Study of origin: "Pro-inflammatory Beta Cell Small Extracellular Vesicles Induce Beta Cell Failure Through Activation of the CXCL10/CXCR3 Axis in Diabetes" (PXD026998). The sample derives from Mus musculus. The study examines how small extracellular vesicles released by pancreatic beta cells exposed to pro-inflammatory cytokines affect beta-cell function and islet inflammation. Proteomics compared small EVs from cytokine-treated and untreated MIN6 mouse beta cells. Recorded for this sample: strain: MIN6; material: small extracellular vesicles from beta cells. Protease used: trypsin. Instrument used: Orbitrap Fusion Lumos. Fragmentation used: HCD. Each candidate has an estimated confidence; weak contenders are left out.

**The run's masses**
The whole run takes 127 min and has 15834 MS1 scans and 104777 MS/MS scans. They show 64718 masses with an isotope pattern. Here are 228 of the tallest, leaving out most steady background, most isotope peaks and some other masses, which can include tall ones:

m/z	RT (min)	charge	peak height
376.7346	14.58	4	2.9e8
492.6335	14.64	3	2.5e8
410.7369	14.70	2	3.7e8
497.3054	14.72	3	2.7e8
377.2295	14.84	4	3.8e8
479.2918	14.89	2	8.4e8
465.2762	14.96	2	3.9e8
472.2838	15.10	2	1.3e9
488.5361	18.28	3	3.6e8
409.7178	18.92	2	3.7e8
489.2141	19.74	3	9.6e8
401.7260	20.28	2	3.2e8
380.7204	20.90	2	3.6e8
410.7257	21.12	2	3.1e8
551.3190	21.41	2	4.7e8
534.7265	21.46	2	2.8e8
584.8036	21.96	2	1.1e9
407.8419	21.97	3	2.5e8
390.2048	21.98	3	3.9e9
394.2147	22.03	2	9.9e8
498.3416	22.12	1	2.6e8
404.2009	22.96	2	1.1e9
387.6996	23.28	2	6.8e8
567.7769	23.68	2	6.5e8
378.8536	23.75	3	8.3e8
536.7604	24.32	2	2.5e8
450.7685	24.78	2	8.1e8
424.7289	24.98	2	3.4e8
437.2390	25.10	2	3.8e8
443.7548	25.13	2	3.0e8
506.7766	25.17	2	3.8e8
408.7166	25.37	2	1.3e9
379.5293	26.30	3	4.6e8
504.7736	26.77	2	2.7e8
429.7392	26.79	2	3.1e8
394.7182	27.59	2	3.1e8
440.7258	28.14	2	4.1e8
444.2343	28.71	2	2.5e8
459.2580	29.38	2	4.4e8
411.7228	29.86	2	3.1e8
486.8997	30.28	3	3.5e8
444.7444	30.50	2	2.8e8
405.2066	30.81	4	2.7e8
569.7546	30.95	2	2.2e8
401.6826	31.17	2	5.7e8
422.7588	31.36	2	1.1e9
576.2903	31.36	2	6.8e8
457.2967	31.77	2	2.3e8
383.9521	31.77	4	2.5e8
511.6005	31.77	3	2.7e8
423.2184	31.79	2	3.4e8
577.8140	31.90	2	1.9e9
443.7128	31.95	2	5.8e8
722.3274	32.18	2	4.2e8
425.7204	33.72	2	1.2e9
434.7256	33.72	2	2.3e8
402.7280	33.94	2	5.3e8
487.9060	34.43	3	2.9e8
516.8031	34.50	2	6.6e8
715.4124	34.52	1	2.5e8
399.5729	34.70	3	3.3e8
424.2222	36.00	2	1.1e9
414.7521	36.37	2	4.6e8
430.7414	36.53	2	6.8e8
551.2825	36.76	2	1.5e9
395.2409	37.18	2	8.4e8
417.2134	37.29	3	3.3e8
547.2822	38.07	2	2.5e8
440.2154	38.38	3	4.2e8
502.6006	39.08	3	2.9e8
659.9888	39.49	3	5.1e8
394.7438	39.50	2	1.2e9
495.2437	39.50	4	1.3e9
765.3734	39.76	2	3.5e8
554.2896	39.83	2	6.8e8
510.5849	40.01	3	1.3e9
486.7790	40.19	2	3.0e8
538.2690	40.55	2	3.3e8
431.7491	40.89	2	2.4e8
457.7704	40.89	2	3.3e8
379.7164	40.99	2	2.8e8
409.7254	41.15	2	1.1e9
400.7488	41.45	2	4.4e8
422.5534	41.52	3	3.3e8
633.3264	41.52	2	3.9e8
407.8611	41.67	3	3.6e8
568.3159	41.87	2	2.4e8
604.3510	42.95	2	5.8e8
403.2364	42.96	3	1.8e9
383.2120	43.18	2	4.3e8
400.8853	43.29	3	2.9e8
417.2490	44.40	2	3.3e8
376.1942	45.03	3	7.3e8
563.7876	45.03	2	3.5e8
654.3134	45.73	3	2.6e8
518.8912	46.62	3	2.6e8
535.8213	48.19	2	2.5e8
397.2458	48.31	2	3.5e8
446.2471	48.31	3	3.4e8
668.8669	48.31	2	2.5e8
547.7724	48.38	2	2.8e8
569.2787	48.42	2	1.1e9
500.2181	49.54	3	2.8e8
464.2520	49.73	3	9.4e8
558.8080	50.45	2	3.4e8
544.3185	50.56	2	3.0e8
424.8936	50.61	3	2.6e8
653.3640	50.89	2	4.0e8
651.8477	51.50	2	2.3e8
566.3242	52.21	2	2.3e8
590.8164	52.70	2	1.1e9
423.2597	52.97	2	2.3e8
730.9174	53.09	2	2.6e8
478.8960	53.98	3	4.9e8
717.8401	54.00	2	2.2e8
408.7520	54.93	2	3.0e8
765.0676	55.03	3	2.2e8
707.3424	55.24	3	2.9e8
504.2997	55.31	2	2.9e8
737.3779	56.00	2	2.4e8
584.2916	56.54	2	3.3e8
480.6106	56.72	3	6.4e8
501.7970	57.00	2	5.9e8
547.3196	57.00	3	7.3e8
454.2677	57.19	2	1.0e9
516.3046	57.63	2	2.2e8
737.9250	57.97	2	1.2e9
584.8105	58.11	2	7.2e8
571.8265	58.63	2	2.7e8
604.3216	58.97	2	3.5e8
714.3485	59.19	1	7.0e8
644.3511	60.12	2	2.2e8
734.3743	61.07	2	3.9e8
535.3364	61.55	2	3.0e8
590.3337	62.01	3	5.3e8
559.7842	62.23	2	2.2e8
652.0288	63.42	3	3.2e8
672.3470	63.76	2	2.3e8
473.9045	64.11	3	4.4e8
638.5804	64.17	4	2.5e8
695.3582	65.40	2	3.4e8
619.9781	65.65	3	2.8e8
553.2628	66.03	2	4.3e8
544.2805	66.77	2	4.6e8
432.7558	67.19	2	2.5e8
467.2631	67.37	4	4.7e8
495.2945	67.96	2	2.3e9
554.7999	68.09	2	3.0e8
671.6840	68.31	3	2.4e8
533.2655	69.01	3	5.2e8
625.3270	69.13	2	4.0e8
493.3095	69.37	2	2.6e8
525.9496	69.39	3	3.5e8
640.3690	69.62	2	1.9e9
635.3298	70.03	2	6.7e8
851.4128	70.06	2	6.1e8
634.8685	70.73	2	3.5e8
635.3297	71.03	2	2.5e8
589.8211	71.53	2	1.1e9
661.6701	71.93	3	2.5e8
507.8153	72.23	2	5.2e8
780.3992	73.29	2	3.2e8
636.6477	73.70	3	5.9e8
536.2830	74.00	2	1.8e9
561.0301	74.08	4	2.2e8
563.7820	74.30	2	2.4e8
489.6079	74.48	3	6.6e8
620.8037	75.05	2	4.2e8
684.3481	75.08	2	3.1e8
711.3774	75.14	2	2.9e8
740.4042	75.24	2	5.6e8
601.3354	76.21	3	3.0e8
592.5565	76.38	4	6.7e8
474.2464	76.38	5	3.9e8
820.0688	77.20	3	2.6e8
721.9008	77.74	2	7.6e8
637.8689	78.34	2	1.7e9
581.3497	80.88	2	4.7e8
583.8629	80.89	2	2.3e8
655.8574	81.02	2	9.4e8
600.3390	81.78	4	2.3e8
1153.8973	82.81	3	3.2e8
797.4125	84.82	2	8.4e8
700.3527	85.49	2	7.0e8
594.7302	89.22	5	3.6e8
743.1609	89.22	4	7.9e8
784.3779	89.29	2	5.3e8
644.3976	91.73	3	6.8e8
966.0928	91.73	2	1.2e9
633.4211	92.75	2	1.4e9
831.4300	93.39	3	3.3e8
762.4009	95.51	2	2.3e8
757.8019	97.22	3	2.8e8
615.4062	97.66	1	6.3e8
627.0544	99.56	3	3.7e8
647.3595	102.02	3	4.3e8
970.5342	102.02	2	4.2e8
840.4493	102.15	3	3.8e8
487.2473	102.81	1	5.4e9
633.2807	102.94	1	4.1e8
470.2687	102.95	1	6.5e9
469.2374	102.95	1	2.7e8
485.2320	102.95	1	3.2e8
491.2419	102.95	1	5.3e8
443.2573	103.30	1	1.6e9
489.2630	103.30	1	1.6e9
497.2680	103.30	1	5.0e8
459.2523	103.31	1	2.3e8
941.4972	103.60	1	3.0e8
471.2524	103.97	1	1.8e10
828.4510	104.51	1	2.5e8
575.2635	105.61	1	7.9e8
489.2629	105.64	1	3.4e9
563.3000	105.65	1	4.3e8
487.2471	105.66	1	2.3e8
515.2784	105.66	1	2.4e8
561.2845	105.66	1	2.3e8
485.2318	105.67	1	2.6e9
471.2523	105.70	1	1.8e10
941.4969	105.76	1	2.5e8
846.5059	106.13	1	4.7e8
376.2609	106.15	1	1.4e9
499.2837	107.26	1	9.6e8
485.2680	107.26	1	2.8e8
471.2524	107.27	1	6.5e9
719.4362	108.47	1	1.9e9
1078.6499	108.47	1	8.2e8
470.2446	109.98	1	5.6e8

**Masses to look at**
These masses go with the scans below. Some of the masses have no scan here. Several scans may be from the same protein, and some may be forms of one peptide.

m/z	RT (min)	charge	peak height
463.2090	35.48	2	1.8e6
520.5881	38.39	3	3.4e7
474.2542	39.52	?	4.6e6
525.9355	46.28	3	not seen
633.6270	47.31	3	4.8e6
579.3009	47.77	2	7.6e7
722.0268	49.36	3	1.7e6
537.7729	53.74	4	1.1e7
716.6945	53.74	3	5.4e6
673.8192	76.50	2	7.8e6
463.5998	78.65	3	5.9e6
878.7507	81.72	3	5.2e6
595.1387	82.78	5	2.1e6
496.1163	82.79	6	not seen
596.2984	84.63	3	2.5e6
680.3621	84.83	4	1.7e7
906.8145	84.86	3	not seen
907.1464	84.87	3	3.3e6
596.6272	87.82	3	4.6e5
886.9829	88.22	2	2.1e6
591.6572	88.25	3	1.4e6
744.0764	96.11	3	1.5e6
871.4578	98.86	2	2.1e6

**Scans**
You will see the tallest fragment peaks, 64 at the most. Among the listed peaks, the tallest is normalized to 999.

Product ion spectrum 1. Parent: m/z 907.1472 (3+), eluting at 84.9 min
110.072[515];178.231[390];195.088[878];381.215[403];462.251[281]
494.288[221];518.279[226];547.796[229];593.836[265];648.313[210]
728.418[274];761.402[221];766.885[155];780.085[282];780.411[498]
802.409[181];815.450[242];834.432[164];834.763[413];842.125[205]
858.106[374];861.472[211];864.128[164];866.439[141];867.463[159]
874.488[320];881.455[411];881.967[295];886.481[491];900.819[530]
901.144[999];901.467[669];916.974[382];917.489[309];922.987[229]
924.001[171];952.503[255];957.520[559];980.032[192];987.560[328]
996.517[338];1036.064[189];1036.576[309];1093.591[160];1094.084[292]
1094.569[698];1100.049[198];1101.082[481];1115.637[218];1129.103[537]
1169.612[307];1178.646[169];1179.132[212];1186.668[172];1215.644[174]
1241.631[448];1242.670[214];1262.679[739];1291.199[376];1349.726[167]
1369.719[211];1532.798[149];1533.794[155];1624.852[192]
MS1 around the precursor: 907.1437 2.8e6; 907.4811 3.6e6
Ions assigned: 381.215 is y3 +YAK; 518.279 is y4 +H; 728.418 is y6 +PL; 815.450 is y7 +S; 886.481 is y8 +A; 957.520 is y9 +A; 1094.569 is y10 +H; 547.796 is y10 2+; 1241.631 is y11 +F; 1369.719 is y12 +Q; 1532.798 is y13 +Y; 766.885 is y13 2+; 802.409 is y14 2+ +A; 866.439 is y15 2+ +Q; 922.987 is y16 2+ +L; 1036.064 is y18 2+ +LL; 1093.591 is y19 2+ +D; 1129.103 is y20 2+ +A; 1178.646 is y21 2+ +V; 1262.679 is y23 2+ +PA; 842.125 is y23 3+; 1291.199 is y24 2+ +G; 195.088 is b2 +HG; 462.251 is b5 +PAV; 648.313 is b7 +AD; 761.402 is b8 +L; 874.488 is b9 +L; 987.560 is b10 +L; 494.288 is b10 2+; 1115.637 is b11 +Q; 1186.668 is b12 +A; 593.836 is b12 2+; 1349.726 is b13 +Y; 1624.852 is b15 +QF; 881.455 is b16 2+ +H; 916.974 is b17 2+ +A; 952.503 is b18 2+ +A; 1101.082 is b21 2+ +SPL; 1169.612 is b22 2+ +H; 900.819 is prec-H2O 3+; 901.144 is prec-NH3 3+; 110.072 is imm(H); 1094.084 is y19 2+ isotope; 1533.794 is y13 isotope
Assignment: HGPAVADLLLQAYQFHAASPLHYAK selected as M+1
Conf.: 99%
From: BTB/POZ domain-containing protein 17 (Btbd17, Q9DB72)

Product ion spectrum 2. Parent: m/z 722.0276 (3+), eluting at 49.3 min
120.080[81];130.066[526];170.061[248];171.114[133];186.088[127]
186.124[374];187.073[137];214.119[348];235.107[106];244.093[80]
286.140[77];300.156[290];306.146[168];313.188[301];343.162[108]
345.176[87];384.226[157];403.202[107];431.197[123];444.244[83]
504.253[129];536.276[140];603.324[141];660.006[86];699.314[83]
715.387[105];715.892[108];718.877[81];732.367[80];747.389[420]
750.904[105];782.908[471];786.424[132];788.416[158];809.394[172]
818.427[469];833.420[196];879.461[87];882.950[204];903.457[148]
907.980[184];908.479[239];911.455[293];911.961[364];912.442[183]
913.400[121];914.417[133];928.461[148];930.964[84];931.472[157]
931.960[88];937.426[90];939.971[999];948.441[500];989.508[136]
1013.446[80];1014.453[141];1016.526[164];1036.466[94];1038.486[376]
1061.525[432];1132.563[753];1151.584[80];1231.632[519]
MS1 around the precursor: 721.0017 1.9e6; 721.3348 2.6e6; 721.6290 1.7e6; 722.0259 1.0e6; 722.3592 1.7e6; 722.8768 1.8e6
Ions assigned: 1151.584 is y9; 718.877 is y12 2+ +TAI; 747.389 is y13 2+ +G; 782.908 is y14 2+ +A; 818.427 is y15 2+ +A; 882.950 is y16 2+ +E; 911.455 is y17 2+ +G; 939.971 is y18 2+ +G; 989.508 is y19 2+ +V; 660.006 is y19 3+; 187.073 is b2 +AD; 286.140 is b3 +V; 343.162 is b4 +G; 715.387 is y13-CH4SO 2+; 750.904 is y14-CH4SO 2+; 786.424 is y15-CH4SO 2+; 879.461 is y17-CH4SO 2+; 930.964 is y18-H2O 2+; 244.093 is internal GGE; 715.892 is y13-CH4SO 2+ isotope; 911.961 is y17 2+ isotope; 931.472 is y18-H2O 2+ isotope
Assignment: ADVGGEAAGTAINHSHM[Oxidation]LLQR
Conf.: 90%
From: BTB/POZ domain-containing protein 17 (Btbd17, Q9DB72)
Another precursor seems to contribute: NVVALDTEVTNNR, 2+, precursor 722.88. Ions: 214.119 is b2; 313.188 is b3; 384.226 is b4; 504.253 is y4; 603.324 is y5; 732.367 is y6; 833.420 is y7; 948.441 is y8; 1061.525 is y9; 1132.563 is y10; 1231.632 is y11

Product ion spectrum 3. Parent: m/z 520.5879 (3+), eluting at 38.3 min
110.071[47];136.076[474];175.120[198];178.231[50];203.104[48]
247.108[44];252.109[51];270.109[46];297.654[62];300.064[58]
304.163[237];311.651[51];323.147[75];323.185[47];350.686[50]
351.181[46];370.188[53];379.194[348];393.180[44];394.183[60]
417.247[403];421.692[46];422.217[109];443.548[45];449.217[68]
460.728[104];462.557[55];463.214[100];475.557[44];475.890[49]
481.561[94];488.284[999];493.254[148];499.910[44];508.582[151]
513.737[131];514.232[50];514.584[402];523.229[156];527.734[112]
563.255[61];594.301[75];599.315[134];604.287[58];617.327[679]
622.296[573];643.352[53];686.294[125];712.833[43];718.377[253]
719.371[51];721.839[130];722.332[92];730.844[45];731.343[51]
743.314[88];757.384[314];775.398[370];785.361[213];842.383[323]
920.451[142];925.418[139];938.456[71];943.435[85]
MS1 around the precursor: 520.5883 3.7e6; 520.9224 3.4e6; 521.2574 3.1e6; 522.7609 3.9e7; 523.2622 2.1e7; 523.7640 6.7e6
Ions assigned: 175.120 is y1 +R; 304.163 is y2 +E; 417.247 is y3 +L; 488.284 is y4 +A; 617.327 is y5 +E; 718.377 is y6 +T; 775.398 is y7 +G; 938.456 is y8 +Y; 730.844 is y14 2+; 351.181 is b4; 422.217 is b5 +A; 493.254 is b6 +A; 622.296 is b7 +E; 311.651 is b7 2+; 785.361 is b8 +Y; 393.180 is b8 2+; 842.383 is b9 +G; 421.692 is b9 2+; 943.435 is b10 +T; 599.315 is y5-H2O; 350.686 is y6-H2O 2+; 757.384 is y7-H2O; 379.194 is y7-H2O 2+; 920.451 is y8-H2O; 460.728 is y8-H2O 2+; 721.839 is y14-H2O 2+; 722.332 is y14-NH3 2+; 604.287 is b7-H2O; 925.418 is b10-H2O; 463.214 is b10-H2O 2+; 527.734 is b11-H2O 2+; 563.255 is b12-H2O 2+; 323.185 is a4; 594.301 is a7; 514.584 is prec-H2O 3+; 252.109 is internal GGH; 323.147 is internal GGHA; 110.071 is imm(H); 136.076 is imm(Y); 731.343 is y14 2+ isotope
Assignment: VGGHAAEYGTEALER
Conf.: 75%
Lower-ranked matches: another sequence or form 25%

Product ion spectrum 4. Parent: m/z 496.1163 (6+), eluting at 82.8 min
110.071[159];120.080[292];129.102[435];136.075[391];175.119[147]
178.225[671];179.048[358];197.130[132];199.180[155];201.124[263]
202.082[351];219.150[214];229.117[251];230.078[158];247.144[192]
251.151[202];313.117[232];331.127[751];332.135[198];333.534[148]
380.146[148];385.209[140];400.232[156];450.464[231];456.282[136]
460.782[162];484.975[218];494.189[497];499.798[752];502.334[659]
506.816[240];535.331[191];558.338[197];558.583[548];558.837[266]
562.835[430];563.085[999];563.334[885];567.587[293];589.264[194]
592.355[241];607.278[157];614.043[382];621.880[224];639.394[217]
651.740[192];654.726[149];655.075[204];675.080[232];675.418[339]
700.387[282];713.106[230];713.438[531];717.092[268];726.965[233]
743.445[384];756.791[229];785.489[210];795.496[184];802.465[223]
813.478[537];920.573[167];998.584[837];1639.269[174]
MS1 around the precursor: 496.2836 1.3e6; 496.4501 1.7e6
Ions assigned: 175.119 is y1 +R; 502.334 is y4 +TLI; 639.394 is y5 +H; 802.465 is y6 +Y; 998.584 is y8 +PV; 499.798 is y8 2+; 333.534 is y8 3+; 675.080 is y17 3+; 713.106 is y18 3+ +N; 202.082 is b2 +NS; 331.127 is b3 +E; 494.189 is b4 +Y; 607.278 is b5 +L; 313.117 is b3-H2O; 589.264 is b5-H2O; 380.146 is internal SEY; 110.071 is imm(H); 136.075 is imm(Y); 675.418 is y17 3+ isotope; 713.438 is y18 3+ isotope
Assignment: NSEYLVENALHLHLIVKPVYHTLIR
Conf.: 90%
From: BTB/POZ domain-containing protein 17 (Btbd17, Q9DB72)

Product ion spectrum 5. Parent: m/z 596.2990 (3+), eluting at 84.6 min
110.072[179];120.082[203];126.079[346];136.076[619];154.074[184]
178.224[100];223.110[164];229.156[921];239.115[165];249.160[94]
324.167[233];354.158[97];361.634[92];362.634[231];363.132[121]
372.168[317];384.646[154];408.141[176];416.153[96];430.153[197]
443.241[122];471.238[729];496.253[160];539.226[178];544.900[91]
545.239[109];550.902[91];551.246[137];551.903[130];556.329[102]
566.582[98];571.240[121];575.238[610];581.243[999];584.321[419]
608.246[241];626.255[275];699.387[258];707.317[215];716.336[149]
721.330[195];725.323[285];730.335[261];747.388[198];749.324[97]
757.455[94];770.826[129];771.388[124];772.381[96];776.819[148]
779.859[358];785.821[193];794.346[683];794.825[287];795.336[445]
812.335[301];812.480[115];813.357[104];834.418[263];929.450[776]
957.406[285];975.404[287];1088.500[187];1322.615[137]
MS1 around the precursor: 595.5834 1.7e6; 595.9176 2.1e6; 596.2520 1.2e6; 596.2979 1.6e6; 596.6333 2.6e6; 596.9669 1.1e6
Ions assigned: 229.156 is y2 +PL; 699.387 is y6; 812.480 is y7 +L; 239.115 is b2 +TH; 539.226 is b5 +NGE; 626.255 is b6 +S; 725.323 is b7 +V; 975.404 is b9 +SY; 1088.500 is b10 +L; 1322.615 is b12 +FS; 730.335 is b13 2+ +H; 779.859 is b14 2+ +V; 834.418 is y15-H2O 2+; 608.246 is b6-H2O; 707.317 is b7-H2O; 354.158 is b7-H2O 2+; 794.346 is b8-H2O; 795.336 is b8-NH3; 957.406 is b9-H2O; 721.330 is b13-H2O 2+; 324.167 is internal SHV; 372.168 is internal FSH; 471.238 is internal FSHV; 110.072 is imm(H); 120.082 is imm(F); 136.076 is imm(Y)
Assignment: THNGESVSYLFSHVPL
Conf.: 99%
From: Ribose-phosphate pyrophosphokinase 1 (Prps1, Q9D7G0) (or a close relative)

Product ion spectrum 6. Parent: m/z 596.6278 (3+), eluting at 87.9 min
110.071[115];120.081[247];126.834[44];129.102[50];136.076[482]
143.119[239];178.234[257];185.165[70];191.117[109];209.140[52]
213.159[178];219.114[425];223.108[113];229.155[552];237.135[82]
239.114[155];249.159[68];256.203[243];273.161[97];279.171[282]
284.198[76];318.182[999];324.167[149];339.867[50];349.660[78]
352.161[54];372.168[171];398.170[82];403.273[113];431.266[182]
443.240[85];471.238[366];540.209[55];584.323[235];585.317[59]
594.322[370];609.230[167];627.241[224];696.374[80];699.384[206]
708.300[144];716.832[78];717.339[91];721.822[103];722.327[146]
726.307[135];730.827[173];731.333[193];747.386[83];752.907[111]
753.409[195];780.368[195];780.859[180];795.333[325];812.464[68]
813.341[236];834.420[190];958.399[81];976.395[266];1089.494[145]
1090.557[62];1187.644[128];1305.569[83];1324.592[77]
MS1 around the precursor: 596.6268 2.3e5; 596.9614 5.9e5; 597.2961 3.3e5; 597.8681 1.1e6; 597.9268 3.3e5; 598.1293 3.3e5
Relative to scan 5, this peptide measures about 0.99 Da heavier. Recurring here: that scan's b2, y2, y6 and y7. Moved by the same mass: that scan's b5 to 540.209, b6 to 627.241, b7 to 726.307, b9 to 976.395, b10 to 1089.494.
Ions assigned: 229.155 is y2 +PL; 699.384 is y6; 812.464 is y7 +L; 239.114 is b2 +TH; 540.209 is b5 +N[Deamidated]GE; 627.241 is b6 +S; 726.307 is b7 +V; 813.341 is b8 +S; 976.395 is b9 +Y; 1089.494 is b10 +L; 730.827 is b13 2+ +FSH; 780.368 is b14 2+ +V; 609.230 is b6-H2O; 708.300 is b7-H2O; 795.333 is b8-H2O; 398.170 is b8-H2O 2+; 958.399 is b9-H2O; 1305.569 is b12-H2O; 721.822 is b13-H2O 2+; 722.327 is b13-NH3 2+; 324.167 is internal SHV; 372.168 is internal FSH; 471.238 is internal FSHV; 110.071 is imm(H); 120.081 is imm(F); 136.076 is imm(Y); 731.333 is b13 2+ isotope
Assignment: THN[Deamidated]GESVSYLFSHVPL
Conf.: 95%
From: Ribose-phosphate pyrophosphokinase 1 (Prps1, Q9D7G0) (or a close relative)

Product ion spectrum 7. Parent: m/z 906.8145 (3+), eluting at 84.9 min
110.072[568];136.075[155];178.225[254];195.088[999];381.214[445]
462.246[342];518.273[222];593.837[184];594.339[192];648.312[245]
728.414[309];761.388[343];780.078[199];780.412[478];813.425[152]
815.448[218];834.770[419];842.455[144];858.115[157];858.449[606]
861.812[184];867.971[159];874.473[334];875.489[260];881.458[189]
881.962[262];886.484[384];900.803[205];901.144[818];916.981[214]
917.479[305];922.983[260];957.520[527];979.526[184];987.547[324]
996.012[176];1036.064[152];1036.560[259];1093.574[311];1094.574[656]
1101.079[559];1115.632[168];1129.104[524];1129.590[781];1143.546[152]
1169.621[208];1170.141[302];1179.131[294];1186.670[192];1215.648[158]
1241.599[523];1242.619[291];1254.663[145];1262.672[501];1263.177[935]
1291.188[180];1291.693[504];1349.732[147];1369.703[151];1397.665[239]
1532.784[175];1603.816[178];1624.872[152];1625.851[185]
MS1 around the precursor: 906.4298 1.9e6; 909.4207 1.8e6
Ions assigned: 381.214 is y3 +YAK; 518.273 is y4 +H; 728.414 is y6 +PL; 815.448 is y7 +S; 886.484 is y8 +A; 957.520 is y9 +A; 1094.574 is y10 +H; 1369.703 is y12 +QF; 1532.784 is y13 +Y; 1603.816 is y14 +A; 922.983 is y16 2+ +LQ; 979.526 is y17 2+ +L; 1036.064 is y18 2+ +L; 1093.574 is y19 2+ +D; 1129.104 is y20 2+ +A; 1262.672 is y23 2+ +PAV; 1291.188 is y24 2+ +G; 195.088 is b2 +HG; 462.246 is b5 +PAV; 648.312 is b7 +AD; 761.388 is b8 +L; 874.473 is b9 +L; 987.547 is b10 +L; 1115.632 is b11 +Q; 1186.670 is b12 +A; 593.837 is b12 2+; 1349.732 is b13 +Y; 1624.872 is b15 +QF; 881.458 is b16 2+ +H; 916.981 is b17 2+ +A; 996.012 is b19 2+ +AS; 1101.079 is b21 2+ +PL; 1169.621 is b22 2+ +H; 1242.619 is b23-NH3 2+; 900.803 is prec-H2O 3+; 901.144 is prec-NH3 3+; 110.072 is imm(H); 136.075 is imm(Y); 594.339 is b12 2+ isotope; 881.962 is b16 2+ isotope; 917.479 is b17 2+ isotope; 1036.560 is y18 2+ isotope; 1263.177 is y23 2+ isotope; 1291.693 is y24 2+ isotope
Assignment: HGPAVADLLLQAYQFHAASPLHYAK
Conf.: 99%
From: BTB/POZ domain-containing protein 17 (Btbd17, Q9DB72)

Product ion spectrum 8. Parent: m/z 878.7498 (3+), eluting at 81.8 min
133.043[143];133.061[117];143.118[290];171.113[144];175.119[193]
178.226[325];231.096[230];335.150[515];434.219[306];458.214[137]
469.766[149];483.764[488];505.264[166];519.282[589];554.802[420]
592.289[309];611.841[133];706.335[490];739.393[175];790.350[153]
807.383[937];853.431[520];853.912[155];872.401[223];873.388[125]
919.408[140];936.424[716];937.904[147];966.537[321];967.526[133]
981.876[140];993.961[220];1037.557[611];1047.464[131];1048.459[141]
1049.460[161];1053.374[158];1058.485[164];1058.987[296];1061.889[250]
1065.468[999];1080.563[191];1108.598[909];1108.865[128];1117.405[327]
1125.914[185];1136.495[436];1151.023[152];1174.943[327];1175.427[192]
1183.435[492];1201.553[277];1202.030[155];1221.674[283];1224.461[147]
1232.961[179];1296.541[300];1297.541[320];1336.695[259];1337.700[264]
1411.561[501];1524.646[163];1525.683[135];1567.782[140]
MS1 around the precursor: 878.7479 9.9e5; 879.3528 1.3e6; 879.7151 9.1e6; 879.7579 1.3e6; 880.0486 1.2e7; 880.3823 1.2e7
Ions assigned: none
Assignment: no confident match
Seems to contain ions of: DWRPALNLAALDC[Carbamidomethyl]AEETNSAVC[Carbamidomethyl]R, 3+, precursor 878.08. Ions: 175.119 is y1; 335.150 is y2; 434.219 is y3; 458.214 is b3; 592.289 is y5; 706.335 is y6; 739.393 is b6; 807.383 is y7; 853.431 is b7; 936.424 is y8; 1037.557 is b9; 1065.468 is y9; 1136.495 is y10; 1221.674 is b11; 1336.695 is b12; 1411.561 is y12; 1524.646 is y13

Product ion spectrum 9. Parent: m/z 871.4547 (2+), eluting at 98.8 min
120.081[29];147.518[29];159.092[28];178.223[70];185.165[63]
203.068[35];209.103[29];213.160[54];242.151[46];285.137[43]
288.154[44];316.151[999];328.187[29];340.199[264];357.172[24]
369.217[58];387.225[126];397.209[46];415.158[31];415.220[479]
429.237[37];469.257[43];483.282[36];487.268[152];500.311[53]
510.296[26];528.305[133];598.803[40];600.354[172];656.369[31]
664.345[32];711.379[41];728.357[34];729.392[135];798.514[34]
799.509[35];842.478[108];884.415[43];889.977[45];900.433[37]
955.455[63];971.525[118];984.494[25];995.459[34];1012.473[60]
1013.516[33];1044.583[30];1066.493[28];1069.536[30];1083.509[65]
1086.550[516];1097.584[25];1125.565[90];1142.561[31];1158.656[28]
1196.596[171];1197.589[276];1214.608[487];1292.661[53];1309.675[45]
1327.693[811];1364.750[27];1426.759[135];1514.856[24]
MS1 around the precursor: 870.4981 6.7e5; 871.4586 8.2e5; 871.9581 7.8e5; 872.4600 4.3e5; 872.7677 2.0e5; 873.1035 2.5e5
Ions assigned: 340.199 is y3 +HAL; 487.268 is y4 +F; 600.354 is y5 +L; 729.392 is y6 +E; 842.478 is y7 +L; 971.525 is y8 +E; 1086.550 is y9 +D; 1214.608 is y10 +Q; 1327.693 is y11 +L; 664.345 is y11 2+; 1426.759 is y12 +V; 203.068 is b2 +SD; 316.151 is b3 +L; 415.220 is b4 +V; 528.305 is b5 +L; 656.369 is b6 +Q; 900.433 is b8 +DE; 1013.516 is b9 +L; 1142.561 is b10 +E; 469.257 is y4-H2O; 711.379 is y6-H2O; 1196.596 is y10-H2O; 1197.589 is y10-NH3; 598.803 is y10-H2O 2+; 1309.675 is y11-H2O; 397.209 is b4-H2O; 510.296 is b5-H2O; 288.154 is a3; 387.225 is a4; 500.311 is a5; 185.165 is internal LV-CO; 209.103 is internal HA; 213.160 is internal LV; 242.151 is internal LQ; 285.137 is internal FH; 328.187 is internal DLV; 120.081 is imm(F)
Assignment: SDLVLQDELELFHAL
Conf.: 99%
From: BTB/POZ domain-containing protein 17 (Btbd17, Q9DB72)

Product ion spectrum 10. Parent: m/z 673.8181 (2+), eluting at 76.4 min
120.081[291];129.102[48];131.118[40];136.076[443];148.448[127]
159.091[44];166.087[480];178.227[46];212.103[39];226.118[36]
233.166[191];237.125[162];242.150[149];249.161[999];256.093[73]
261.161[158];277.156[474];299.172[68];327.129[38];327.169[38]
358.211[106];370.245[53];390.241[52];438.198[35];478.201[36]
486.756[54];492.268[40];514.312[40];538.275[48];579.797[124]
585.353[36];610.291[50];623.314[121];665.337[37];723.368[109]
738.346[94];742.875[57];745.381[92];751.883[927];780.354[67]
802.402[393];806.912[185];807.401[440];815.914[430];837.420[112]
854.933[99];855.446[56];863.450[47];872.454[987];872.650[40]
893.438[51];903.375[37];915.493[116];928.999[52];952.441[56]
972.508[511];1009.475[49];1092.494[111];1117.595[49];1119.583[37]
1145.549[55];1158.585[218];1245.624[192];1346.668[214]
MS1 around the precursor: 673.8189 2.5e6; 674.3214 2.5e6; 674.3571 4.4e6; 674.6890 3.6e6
Ions assigned: 166.087 is y1 +F; 237.125 is y2 +A; 261.161 is b2 +FL; 610.291 is b5 +YGE; 738.346 is b6 +Q; 837.420 is b7 +V; 952.441 is b8 +D; 1009.475 is b9 +G; 1092.494 is b10-H2O; 233.166 is a2; 120.081 is imm(F); 136.076 is imm(Y)
Assignment: FLYGEQVDGTAF
Conf.: 95%

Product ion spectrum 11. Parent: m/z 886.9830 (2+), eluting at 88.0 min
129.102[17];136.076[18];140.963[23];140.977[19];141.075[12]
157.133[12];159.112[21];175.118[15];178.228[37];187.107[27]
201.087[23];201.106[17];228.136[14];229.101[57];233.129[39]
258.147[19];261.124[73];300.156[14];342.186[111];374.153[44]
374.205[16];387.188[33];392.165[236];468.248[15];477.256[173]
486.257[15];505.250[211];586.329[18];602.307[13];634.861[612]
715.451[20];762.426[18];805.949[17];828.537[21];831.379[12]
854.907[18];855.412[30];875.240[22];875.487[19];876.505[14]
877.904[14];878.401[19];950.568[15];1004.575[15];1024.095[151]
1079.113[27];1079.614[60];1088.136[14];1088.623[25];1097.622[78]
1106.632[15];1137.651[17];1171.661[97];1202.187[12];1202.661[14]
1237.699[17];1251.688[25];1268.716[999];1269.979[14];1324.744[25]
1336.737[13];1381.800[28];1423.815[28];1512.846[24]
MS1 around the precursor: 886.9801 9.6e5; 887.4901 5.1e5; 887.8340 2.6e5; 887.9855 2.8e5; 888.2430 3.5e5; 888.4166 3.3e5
Ions assigned: 175.118 is y1 +R; 762.426 is y6; 1171.661 is y10; 586.329 is y10 2+; 1268.716 is y11 +P; 634.861 is y11 2+; 1381.800 is y12 +I; 1512.846 is y13 +M; 261.124 is b2 +YP; 392.165 is b3 +M; 505.250 is b4 +I; 602.307 is b5 +P; 1251.688 is y11-NH3; 374.153 is b3-H2O; 233.129 is a2; 477.256 is a4; 201.106 is internal PM-CO; 229.101 is internal PM; 342.186 is internal PMI; 136.076 is imm(Y)
Assignment: YPMIPPAQLFQLQAR
Conf.: 90%
From: BTB/POZ domain-containing protein 17 (Btbd17, Q9DB72)

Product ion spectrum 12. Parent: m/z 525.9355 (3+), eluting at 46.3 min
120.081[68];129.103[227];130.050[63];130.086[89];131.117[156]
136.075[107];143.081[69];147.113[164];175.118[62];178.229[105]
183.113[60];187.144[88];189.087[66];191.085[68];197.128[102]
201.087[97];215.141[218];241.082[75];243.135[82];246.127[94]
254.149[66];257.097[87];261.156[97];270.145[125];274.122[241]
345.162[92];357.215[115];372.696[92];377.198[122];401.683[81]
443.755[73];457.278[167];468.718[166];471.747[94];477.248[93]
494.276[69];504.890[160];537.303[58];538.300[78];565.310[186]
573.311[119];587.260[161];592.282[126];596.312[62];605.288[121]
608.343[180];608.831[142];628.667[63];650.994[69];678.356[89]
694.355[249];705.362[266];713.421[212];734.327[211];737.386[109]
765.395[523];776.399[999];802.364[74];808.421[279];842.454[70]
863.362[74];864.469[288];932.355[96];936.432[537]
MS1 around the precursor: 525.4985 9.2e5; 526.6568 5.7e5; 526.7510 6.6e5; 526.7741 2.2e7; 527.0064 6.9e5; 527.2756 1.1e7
Ions assigned: 147.113 is y1 +K; 713.421 is y6; 357.215 is y6 2+; 842.454 is y7 +E; 377.198 is b3 +RYG; 605.288 is b5 +PM; 734.327 is b6 +E; 863.362 is b7 +E; 129.103 is y1-H2O; 130.086 is y1-NH3; 477.248 is y8-H2O 2+; 136.075 is imm(Y)
Assignment: RYGPMEEPQVIEK
Conf.: 65%
Lower-ranked matches: another sequence or form 35%
From: Phospholipid hydroperoxide glutathione peroxidase GPX4 (Gpx4, O70325), if the peptide is right
Another precursor seems to contribute: IC[Carbamidomethyl]ALDC[Carbamidomethyl]GLK, 2+, precursor 525.26. Ions: 274.122 is b2; 345.162 is b3; 705.362 is y6; 776.399 is y7; 936.432 is y8

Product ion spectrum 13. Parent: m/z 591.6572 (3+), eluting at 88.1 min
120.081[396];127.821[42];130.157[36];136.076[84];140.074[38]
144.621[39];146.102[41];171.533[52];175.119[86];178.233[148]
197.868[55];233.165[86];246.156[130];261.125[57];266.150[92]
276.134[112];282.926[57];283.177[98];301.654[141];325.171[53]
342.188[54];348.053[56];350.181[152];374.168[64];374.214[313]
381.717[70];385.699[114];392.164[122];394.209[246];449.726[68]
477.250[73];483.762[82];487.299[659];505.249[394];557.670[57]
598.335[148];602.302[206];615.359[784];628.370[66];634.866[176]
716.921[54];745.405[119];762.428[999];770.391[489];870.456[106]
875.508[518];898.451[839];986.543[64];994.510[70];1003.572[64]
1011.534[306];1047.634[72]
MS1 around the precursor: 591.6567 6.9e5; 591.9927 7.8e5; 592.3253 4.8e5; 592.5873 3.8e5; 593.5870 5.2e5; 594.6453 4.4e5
The same neutral mass as scan 11, at another charge and at about the same time. The peaks in common include that scan's b2, b3, b4, b5, y1, y6 and y11 2+.
Ions assigned: 175.119 is y1 +R; 246.156 is y2 +A; 374.214 is y3 +Q; 487.299 is y4 +L; 615.359 is y5 +Q; 762.428 is y6 +F; 381.717 is y6 2+; 875.508 is y7 +L; 1003.572 is y8 +Q; 634.866 is y11 2+ +PPA; 261.125 is b2 +YP; 392.164 is b3 +M; 505.249 is b4 +I; 602.302 is b5 +P; 770.391 is b7 +PA; 898.451 is b8 +Q; 1011.534 is b9 +L; 598.335 is y5-NH3; 745.405 is y6-NH3; 986.543 is y8-NH3; 994.510 is b9-NH3; 477.250 is a4; 870.456 is a8; 266.150 is internal PPA; 276.134 is internal FQ; 342.188 is internal PMI; 394.209 is internal PPAQ; 120.081 is imm(F); 136.076 is imm(Y)
Assignment: YPMIPPAQLFQLQAR
Conf.: 55%
Lower-ranked matches: PYMIPPAQLFQLQAR 45%
From: BTB/POZ domain-containing protein 17 (Btbd17, Q9DB72), if the peptide is right

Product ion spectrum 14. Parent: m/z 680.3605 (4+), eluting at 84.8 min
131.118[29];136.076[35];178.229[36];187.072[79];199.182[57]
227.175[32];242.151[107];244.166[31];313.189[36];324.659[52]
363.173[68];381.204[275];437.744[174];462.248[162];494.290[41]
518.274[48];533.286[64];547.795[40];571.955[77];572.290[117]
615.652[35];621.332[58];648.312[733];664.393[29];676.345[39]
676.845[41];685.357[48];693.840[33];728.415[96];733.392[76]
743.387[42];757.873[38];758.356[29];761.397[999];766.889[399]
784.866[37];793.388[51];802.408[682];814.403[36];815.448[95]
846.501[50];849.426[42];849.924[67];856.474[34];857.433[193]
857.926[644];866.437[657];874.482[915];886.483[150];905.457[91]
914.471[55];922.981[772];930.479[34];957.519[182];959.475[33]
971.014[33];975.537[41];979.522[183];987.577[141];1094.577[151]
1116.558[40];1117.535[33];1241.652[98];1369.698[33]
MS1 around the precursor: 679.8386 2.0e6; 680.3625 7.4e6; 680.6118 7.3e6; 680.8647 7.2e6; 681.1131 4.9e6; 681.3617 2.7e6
The same neutral mass as scan 7, in a different charge state and at about the same time. Shared peaks include that scan's y6, y7, y8, y9, y10, y12, y16 2+ and y17 2+.
Ions assigned: 518.274 is y4; 728.415 is y6 +PL; 815.448 is y7 +S; 886.483 is y8 +A; 957.519 is y9 +A; 1094.577 is y10 +H; 547.795 is y10 2+; 1241.652 is y11 +F; 621.332 is y11 2+; 1369.698 is y12 +Q; 685.357 is y12 2+; 766.889 is y13 2+ +Y; 802.408 is y14 2+ +A; 866.437 is y15 2+ +Q; 922.981 is y16 2+ +L; 615.652 is y16 3+; 979.522 is y17 2+ +L; 462.248 is b5; 533.286 is b6 +A; 648.312 is b7 +D; 324.659 is b7 2+; 761.397 is b8 +L; 381.204 is b8 2+; 874.482 is b9 +L; 437.744 is b9 2+; 987.577 is b10 +L; 494.290 is b10 2+; 676.345 is y12-H2O 2+; 676.845 is y12-NH3 2+; 857.433 is y15-H2O 2+; 857.926 is y15-NH3 2+; 914.471 is y16-NH3 2+; 971.014 is y17-NH3 2+; 743.387 is b8-H2O; 856.474 is b9-H2O; 187.072 is internal AD; 199.182 is internal LL-CO; 227.175 is internal LL; 242.151 is internal LQ; 313.189 is internal LQA; 136.076 is imm(Y)
Assignment: HGPAVADLLLQAYQFHAASPLHYAK
Conf.: 99%
From: BTB/POZ domain-containing protein 17 (Btbd17, Q9DB72)

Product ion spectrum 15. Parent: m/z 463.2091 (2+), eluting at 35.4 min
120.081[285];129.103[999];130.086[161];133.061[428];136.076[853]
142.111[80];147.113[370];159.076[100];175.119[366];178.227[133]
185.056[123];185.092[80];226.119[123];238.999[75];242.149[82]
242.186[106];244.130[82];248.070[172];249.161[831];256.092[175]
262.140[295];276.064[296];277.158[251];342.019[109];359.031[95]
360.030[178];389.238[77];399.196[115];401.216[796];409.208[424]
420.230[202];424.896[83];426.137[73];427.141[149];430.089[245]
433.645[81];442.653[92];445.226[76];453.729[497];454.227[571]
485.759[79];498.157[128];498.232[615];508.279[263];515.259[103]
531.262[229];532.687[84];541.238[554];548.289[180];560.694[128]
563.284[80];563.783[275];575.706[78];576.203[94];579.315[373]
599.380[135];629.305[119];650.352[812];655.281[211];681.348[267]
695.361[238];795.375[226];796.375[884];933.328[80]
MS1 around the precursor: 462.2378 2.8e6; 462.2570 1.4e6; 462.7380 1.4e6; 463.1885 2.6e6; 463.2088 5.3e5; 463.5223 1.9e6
Ions assigned: 147.113 is y1 +K; 262.140 is y2 +D; 409.208 is y3 +F; 508.279 is y4 +V; 579.315 is y5 +A; 650.352 is y6 +A; 276.064 is b2 +DC[Carbamidomethyl]; 129.103 is y1-H2O; 130.086 is y1-NH3; 244.130 is y2-H2O; 248.070 is a2; 242.149 is internal AAV; 120.081 is imm(F)
Assignment: DC[Carbamidomethyl]AAVFDK
Conf.: 99%
From: BTB/POZ domain-containing protein 17 (Btbd17, Q9DB72)

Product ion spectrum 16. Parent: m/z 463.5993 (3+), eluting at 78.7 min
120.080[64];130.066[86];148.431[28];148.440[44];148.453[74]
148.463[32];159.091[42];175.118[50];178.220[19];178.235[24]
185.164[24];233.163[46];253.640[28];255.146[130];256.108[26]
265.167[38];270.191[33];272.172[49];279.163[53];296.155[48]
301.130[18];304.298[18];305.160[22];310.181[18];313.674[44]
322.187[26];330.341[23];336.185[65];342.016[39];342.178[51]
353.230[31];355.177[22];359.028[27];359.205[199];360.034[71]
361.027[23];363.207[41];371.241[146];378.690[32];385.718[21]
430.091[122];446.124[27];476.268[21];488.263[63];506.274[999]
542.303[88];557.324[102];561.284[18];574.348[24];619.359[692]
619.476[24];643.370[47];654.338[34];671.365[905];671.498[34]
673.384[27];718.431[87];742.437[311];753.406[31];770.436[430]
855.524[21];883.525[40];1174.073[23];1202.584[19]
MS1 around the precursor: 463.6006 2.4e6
Ions assigned: 175.118 is y1 +R; 272.172 is y2 +P; 359.205 is y3 +S; 506.274 is y4 +F; 253.640 is y4 2+; 619.359 is y5 +L; 310.181 is y5 2+; 718.431 is y6 +V; 270.191 is b2 +RI; 371.241 is b3 +T; 557.324 is b4 +W; 279.163 is b4 2+; 671.365 is b5 +N; 336.185 is b5 2+; 770.436 is b6 +V; 385.718 is b6 2+; 883.525 is b7 +L; 255.146 is y2-NH3; 342.178 is y3-NH3; 488.263 is y4-H2O; 353.230 is b3-H2O; 654.338 is b5-NH3; 753.406 is b6-NH3; 643.370 is a5; 742.437 is a6; 855.524 is a7; 301.130 is internal WN; 120.080 is imm(F); 159.091 is imm(W)
Assignment: RITWNVLFSPR
Conf.: 99%
From: BTB/POZ domain-containing protein 17 (Btbd17, Q9DB72)

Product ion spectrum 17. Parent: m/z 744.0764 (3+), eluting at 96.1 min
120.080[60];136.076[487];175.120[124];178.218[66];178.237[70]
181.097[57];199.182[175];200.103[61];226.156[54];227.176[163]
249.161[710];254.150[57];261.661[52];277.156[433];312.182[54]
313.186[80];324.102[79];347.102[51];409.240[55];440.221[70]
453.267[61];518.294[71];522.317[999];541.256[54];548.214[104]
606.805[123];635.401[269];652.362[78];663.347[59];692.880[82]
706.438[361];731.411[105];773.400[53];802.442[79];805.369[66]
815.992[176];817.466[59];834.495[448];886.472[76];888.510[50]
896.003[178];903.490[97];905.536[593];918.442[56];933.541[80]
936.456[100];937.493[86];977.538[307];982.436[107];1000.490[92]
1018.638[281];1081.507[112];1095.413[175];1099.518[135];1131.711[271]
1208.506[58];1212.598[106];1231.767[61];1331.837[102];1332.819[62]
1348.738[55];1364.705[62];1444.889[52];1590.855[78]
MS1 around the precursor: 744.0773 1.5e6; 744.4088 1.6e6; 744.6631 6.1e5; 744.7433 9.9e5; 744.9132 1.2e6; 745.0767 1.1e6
Ions assigned: 175.120 is y1 +R; 312.182 is y2 +H; 522.317 is y4 +PL; 261.661 is y4 2+; 635.401 is y5 +I; 706.438 is y6 +A; 834.495 is y7 +Q; 905.536 is y8 +A; 453.267 is y8 2+; 1131.711 is y10 +LL; 1331.837 is y12 +TV; 1444.889 is y13 +L; 815.992 is y15 2+ +GE; 896.003 is y16 2+ +C[Carbamidomethyl]; 977.538 is y17 2+ +Y; 277.156 is b2 +YL; 440.221 is b3 +Y; 1099.518 is b9; 1212.598 is b10 +L; 817.466 is y7-NH3; 409.240 is y7-NH3 2+; 888.510 is y8-NH3; 982.436 is b8-H2O; 1081.507 is b9-H2O; 249.161 is a2; 199.182 is internal LL-CO; 200.103 is internal AQ; 227.176 is internal LL; 313.186 is internal LAQ; 324.102 is internal YC[Carbamidomethyl]; 347.102 is internal C[Carbamidomethyl]GE; 136.076 is imm(Y)
Assignment: YLYC[Carbamidomethyl]GELTVLLAQAIPLHR
Conf.: 99%
From: BTB/POZ domain-containing protein 17 (Btbd17, Q9DB72)

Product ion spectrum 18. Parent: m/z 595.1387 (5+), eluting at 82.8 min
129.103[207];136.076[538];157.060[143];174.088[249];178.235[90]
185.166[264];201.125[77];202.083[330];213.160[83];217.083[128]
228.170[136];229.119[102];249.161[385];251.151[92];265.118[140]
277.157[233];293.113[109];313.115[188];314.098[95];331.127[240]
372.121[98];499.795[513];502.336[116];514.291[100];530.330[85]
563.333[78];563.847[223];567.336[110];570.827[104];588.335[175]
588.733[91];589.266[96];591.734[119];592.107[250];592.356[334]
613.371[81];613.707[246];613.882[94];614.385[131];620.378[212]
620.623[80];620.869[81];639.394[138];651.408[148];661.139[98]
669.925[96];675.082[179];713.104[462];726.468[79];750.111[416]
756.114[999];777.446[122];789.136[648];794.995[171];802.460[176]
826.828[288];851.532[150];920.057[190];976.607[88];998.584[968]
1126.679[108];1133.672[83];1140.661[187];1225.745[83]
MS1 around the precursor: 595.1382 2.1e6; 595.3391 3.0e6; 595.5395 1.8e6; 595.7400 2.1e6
The same neutral mass as scan 4, in a different charge state and at about the same time. The peaks in common include scan 4's b3, y4, y5, y6, y8, y8 2+, y17 3+ and y18 3+.
Ions assigned: 502.336 is y4; 639.394 is y5 +H; 802.460 is y6 +Y; 998.584 is y8 +PV; 499.795 is y8 2+; 1126.679 is y9 +K; 563.847 is y9 2+; 1225.745 is y10 +V; 613.371 is y10 2+; 669.925 is y11 2+ +I; 726.468 is y12 2+ +L; 794.995 is y13 2+ +H; 530.330 is y13 3+; 851.532 is y14 2+ +L; 920.057 is y15 2+ +H; 613.707 is y15 3+; 976.607 is y16 2+ +L; 651.408 is y16 3+; 675.082 is y17 3+ +A; 713.104 is y18 3+ +N; 1133.672 is y19 2+ +E; 756.114 is y19 3+; 789.136 is y20 3+ +V; 826.828 is y21 3+ +L; 202.083 is b2 +NS; 331.127 is b3 +E; 313.115 is b3-H2O; 314.098 is b3-NH3; 589.266 is b5-H2O; 174.088 is a2; 591.734 is prec-NH3 5+; 185.166 is internal LV-CO; 201.125 is internal VE-CO; 213.160 is internal LV; 217.083 is internal SE; 228.170 is internal VK; 229.119 is internal VE; 249.161 is internal YL-CO; 251.151 is internal LH; 265.118 is internal EY-CO; 277.157 is internal YL; 293.113 is internal EY; 136.076 is imm(Y)
Assignment: NSEYLVENALHLHLIVKPVYHTLIR
Conf.: 99%
From: BTB/POZ domain-containing protein 17 (Btbd17, Q9DB72)

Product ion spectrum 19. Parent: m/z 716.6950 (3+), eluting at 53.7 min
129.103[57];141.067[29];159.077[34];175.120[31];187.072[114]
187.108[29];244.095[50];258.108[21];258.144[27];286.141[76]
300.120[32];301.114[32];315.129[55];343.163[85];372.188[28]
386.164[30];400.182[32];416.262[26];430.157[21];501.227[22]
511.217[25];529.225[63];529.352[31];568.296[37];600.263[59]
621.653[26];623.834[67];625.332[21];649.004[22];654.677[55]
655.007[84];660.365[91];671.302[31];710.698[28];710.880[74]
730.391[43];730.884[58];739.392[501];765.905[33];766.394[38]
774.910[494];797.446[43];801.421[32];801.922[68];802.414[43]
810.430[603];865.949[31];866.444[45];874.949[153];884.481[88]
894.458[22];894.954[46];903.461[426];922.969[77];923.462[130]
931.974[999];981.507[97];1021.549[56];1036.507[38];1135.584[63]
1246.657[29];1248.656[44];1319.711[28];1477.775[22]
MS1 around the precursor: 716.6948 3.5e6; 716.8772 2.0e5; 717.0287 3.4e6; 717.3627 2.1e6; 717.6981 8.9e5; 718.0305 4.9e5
Against scan 2, the neutral mass is about 16.00 Da lighter. Recurring here: that scan's b2, b3 and b4. Moved by the same mass, divided by the ion's charge: scan 2's y9 to 1135.584, y12 2+ to 710.880, y13 2+ to 739.392, y14 2+ to 774.910, y15 2+ to 810.430.
Ions assigned: 175.120 is y1 +R; 416.262 is y3 +LQ; 529.352 is y4 +L; 797.446 is y6 +HM; 884.481 is y7 +S; 1021.549 is y8 +H; 1135.584 is y9 +N; 568.296 is y9 2+; 1319.711 is y11 +AI; 710.880 is y12 2+ +T; 1477.775 is y13 +G; 739.392 is y13 2+; 774.910 is y14 2+ +A; 810.430 is y15 2+ +A; 874.949 is y16 2+ +E; 903.461 is y17 2+ +G; 931.974 is y18 2+ +G; 621.653 is y18 3+; 981.507 is y19 2+ +V; 654.677 is y19 3+; 187.072 is b2 +AD; 286.141 is b3 +V; 343.163 is b4 +G; 400.182 is b5 +G; 529.225 is b6 +E; 600.263 is b7 +A; 671.302 is b8 +A; 923.462 is b19 2+; 730.391 is y13-H2O 2+; 730.884 is y13-NH3 2+; 765.905 is y14-H2O 2+; 766.394 is y14-NH3 2+; 801.421 is y15-H2O 2+; 801.922 is y15-NH3 2+; 865.949 is y16-H2O 2+; 866.444 is y16-NH3 2+; 894.458 is y17-H2O 2+; 894.954 is y17-NH3 2+; 922.969 is y18-H2O 2+; 511.217 is b6-H2O; 159.077 is a2; 258.144 is a3; 372.188 is a5; 710.698 is prec-H2O 3+; 244.095 is internal GGE; 258.108 is internal GEA; 315.129 is internal GGEA; 655.007 is y19 3+ isotope
Assignment: ADVGGEAAGTAINHSHMLLQR
Conf.: 99%
From: BTB/POZ domain-containing protein 17 (Btbd17, Q9DB72)

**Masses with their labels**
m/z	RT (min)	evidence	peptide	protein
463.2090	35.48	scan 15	DC[Carbamidomethyl]AAVFDK	Btbd17
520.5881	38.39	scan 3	VGGHAAEYGTEALER (uncertain)	-
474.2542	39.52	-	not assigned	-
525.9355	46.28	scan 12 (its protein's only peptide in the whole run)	RYGPMEEPQVIEK (uncertain)	Gpx4, if the peptide is right (rests on one peptide)
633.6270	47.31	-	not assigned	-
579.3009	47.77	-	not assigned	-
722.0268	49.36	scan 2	ADVGGEAAGTAINHSHM[Oxidation]LLQR	Btbd17
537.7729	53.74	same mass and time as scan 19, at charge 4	ADVGGEAAGTAINHSHMLLQR	Btbd17
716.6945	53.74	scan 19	ADVGGEAAGTAINHSHMLLQR	Btbd17
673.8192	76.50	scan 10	FLYGEQVDGTAF	-
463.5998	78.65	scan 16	RITWNVLFSPR	Btbd17
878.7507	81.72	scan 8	not assigned	-
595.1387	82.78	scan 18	NSEYLVENALHLHLIVKPVYHTLIR	Btbd17
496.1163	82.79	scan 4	NSEYLVENALHLHLIVKPVYHTLIR	Btbd17
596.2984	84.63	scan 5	THNGESVSYLFSHVPL	Prps1 (or a close relative)
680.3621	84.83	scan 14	HGPAVADLLLQAYQFHAASPLHYAK	Btbd17
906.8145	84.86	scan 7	HGPAVADLLLQAYQFHAASPLHYAK	Btbd17
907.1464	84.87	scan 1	HGPAVADLLLQAYQFHAASPLHYAK selected as M+1	Btbd17
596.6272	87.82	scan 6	THN[Deamidated]GESVSYLFSHVPL	Prps1 (or a close relative)
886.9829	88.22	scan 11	YPMIPPAQLFQLQAR	Btbd17
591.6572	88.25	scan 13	YPMIPPAQLFQLQAR (uncertain)	Btbd17, if the peptide is right
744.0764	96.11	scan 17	YLYC[Carbamidomethyl]GELTVLLAQAIPLHR	Btbd17
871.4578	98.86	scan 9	SDLVLQDELELFHAL	Btbd17

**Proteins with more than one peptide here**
- Scans 1, 2, 4, 7, 9, 11, 14, 15, 16, 17, 18 and 19: 8 peptides of BTB/POZ domain-containing protein 17 (Btbd17, Q9DB72). These scans cover residues 32-52, 111-118, 122-140, 220-234, 257-271, 278-302, 353-363 and 451-475 of its 478 residues. Scan 13 may belong here too.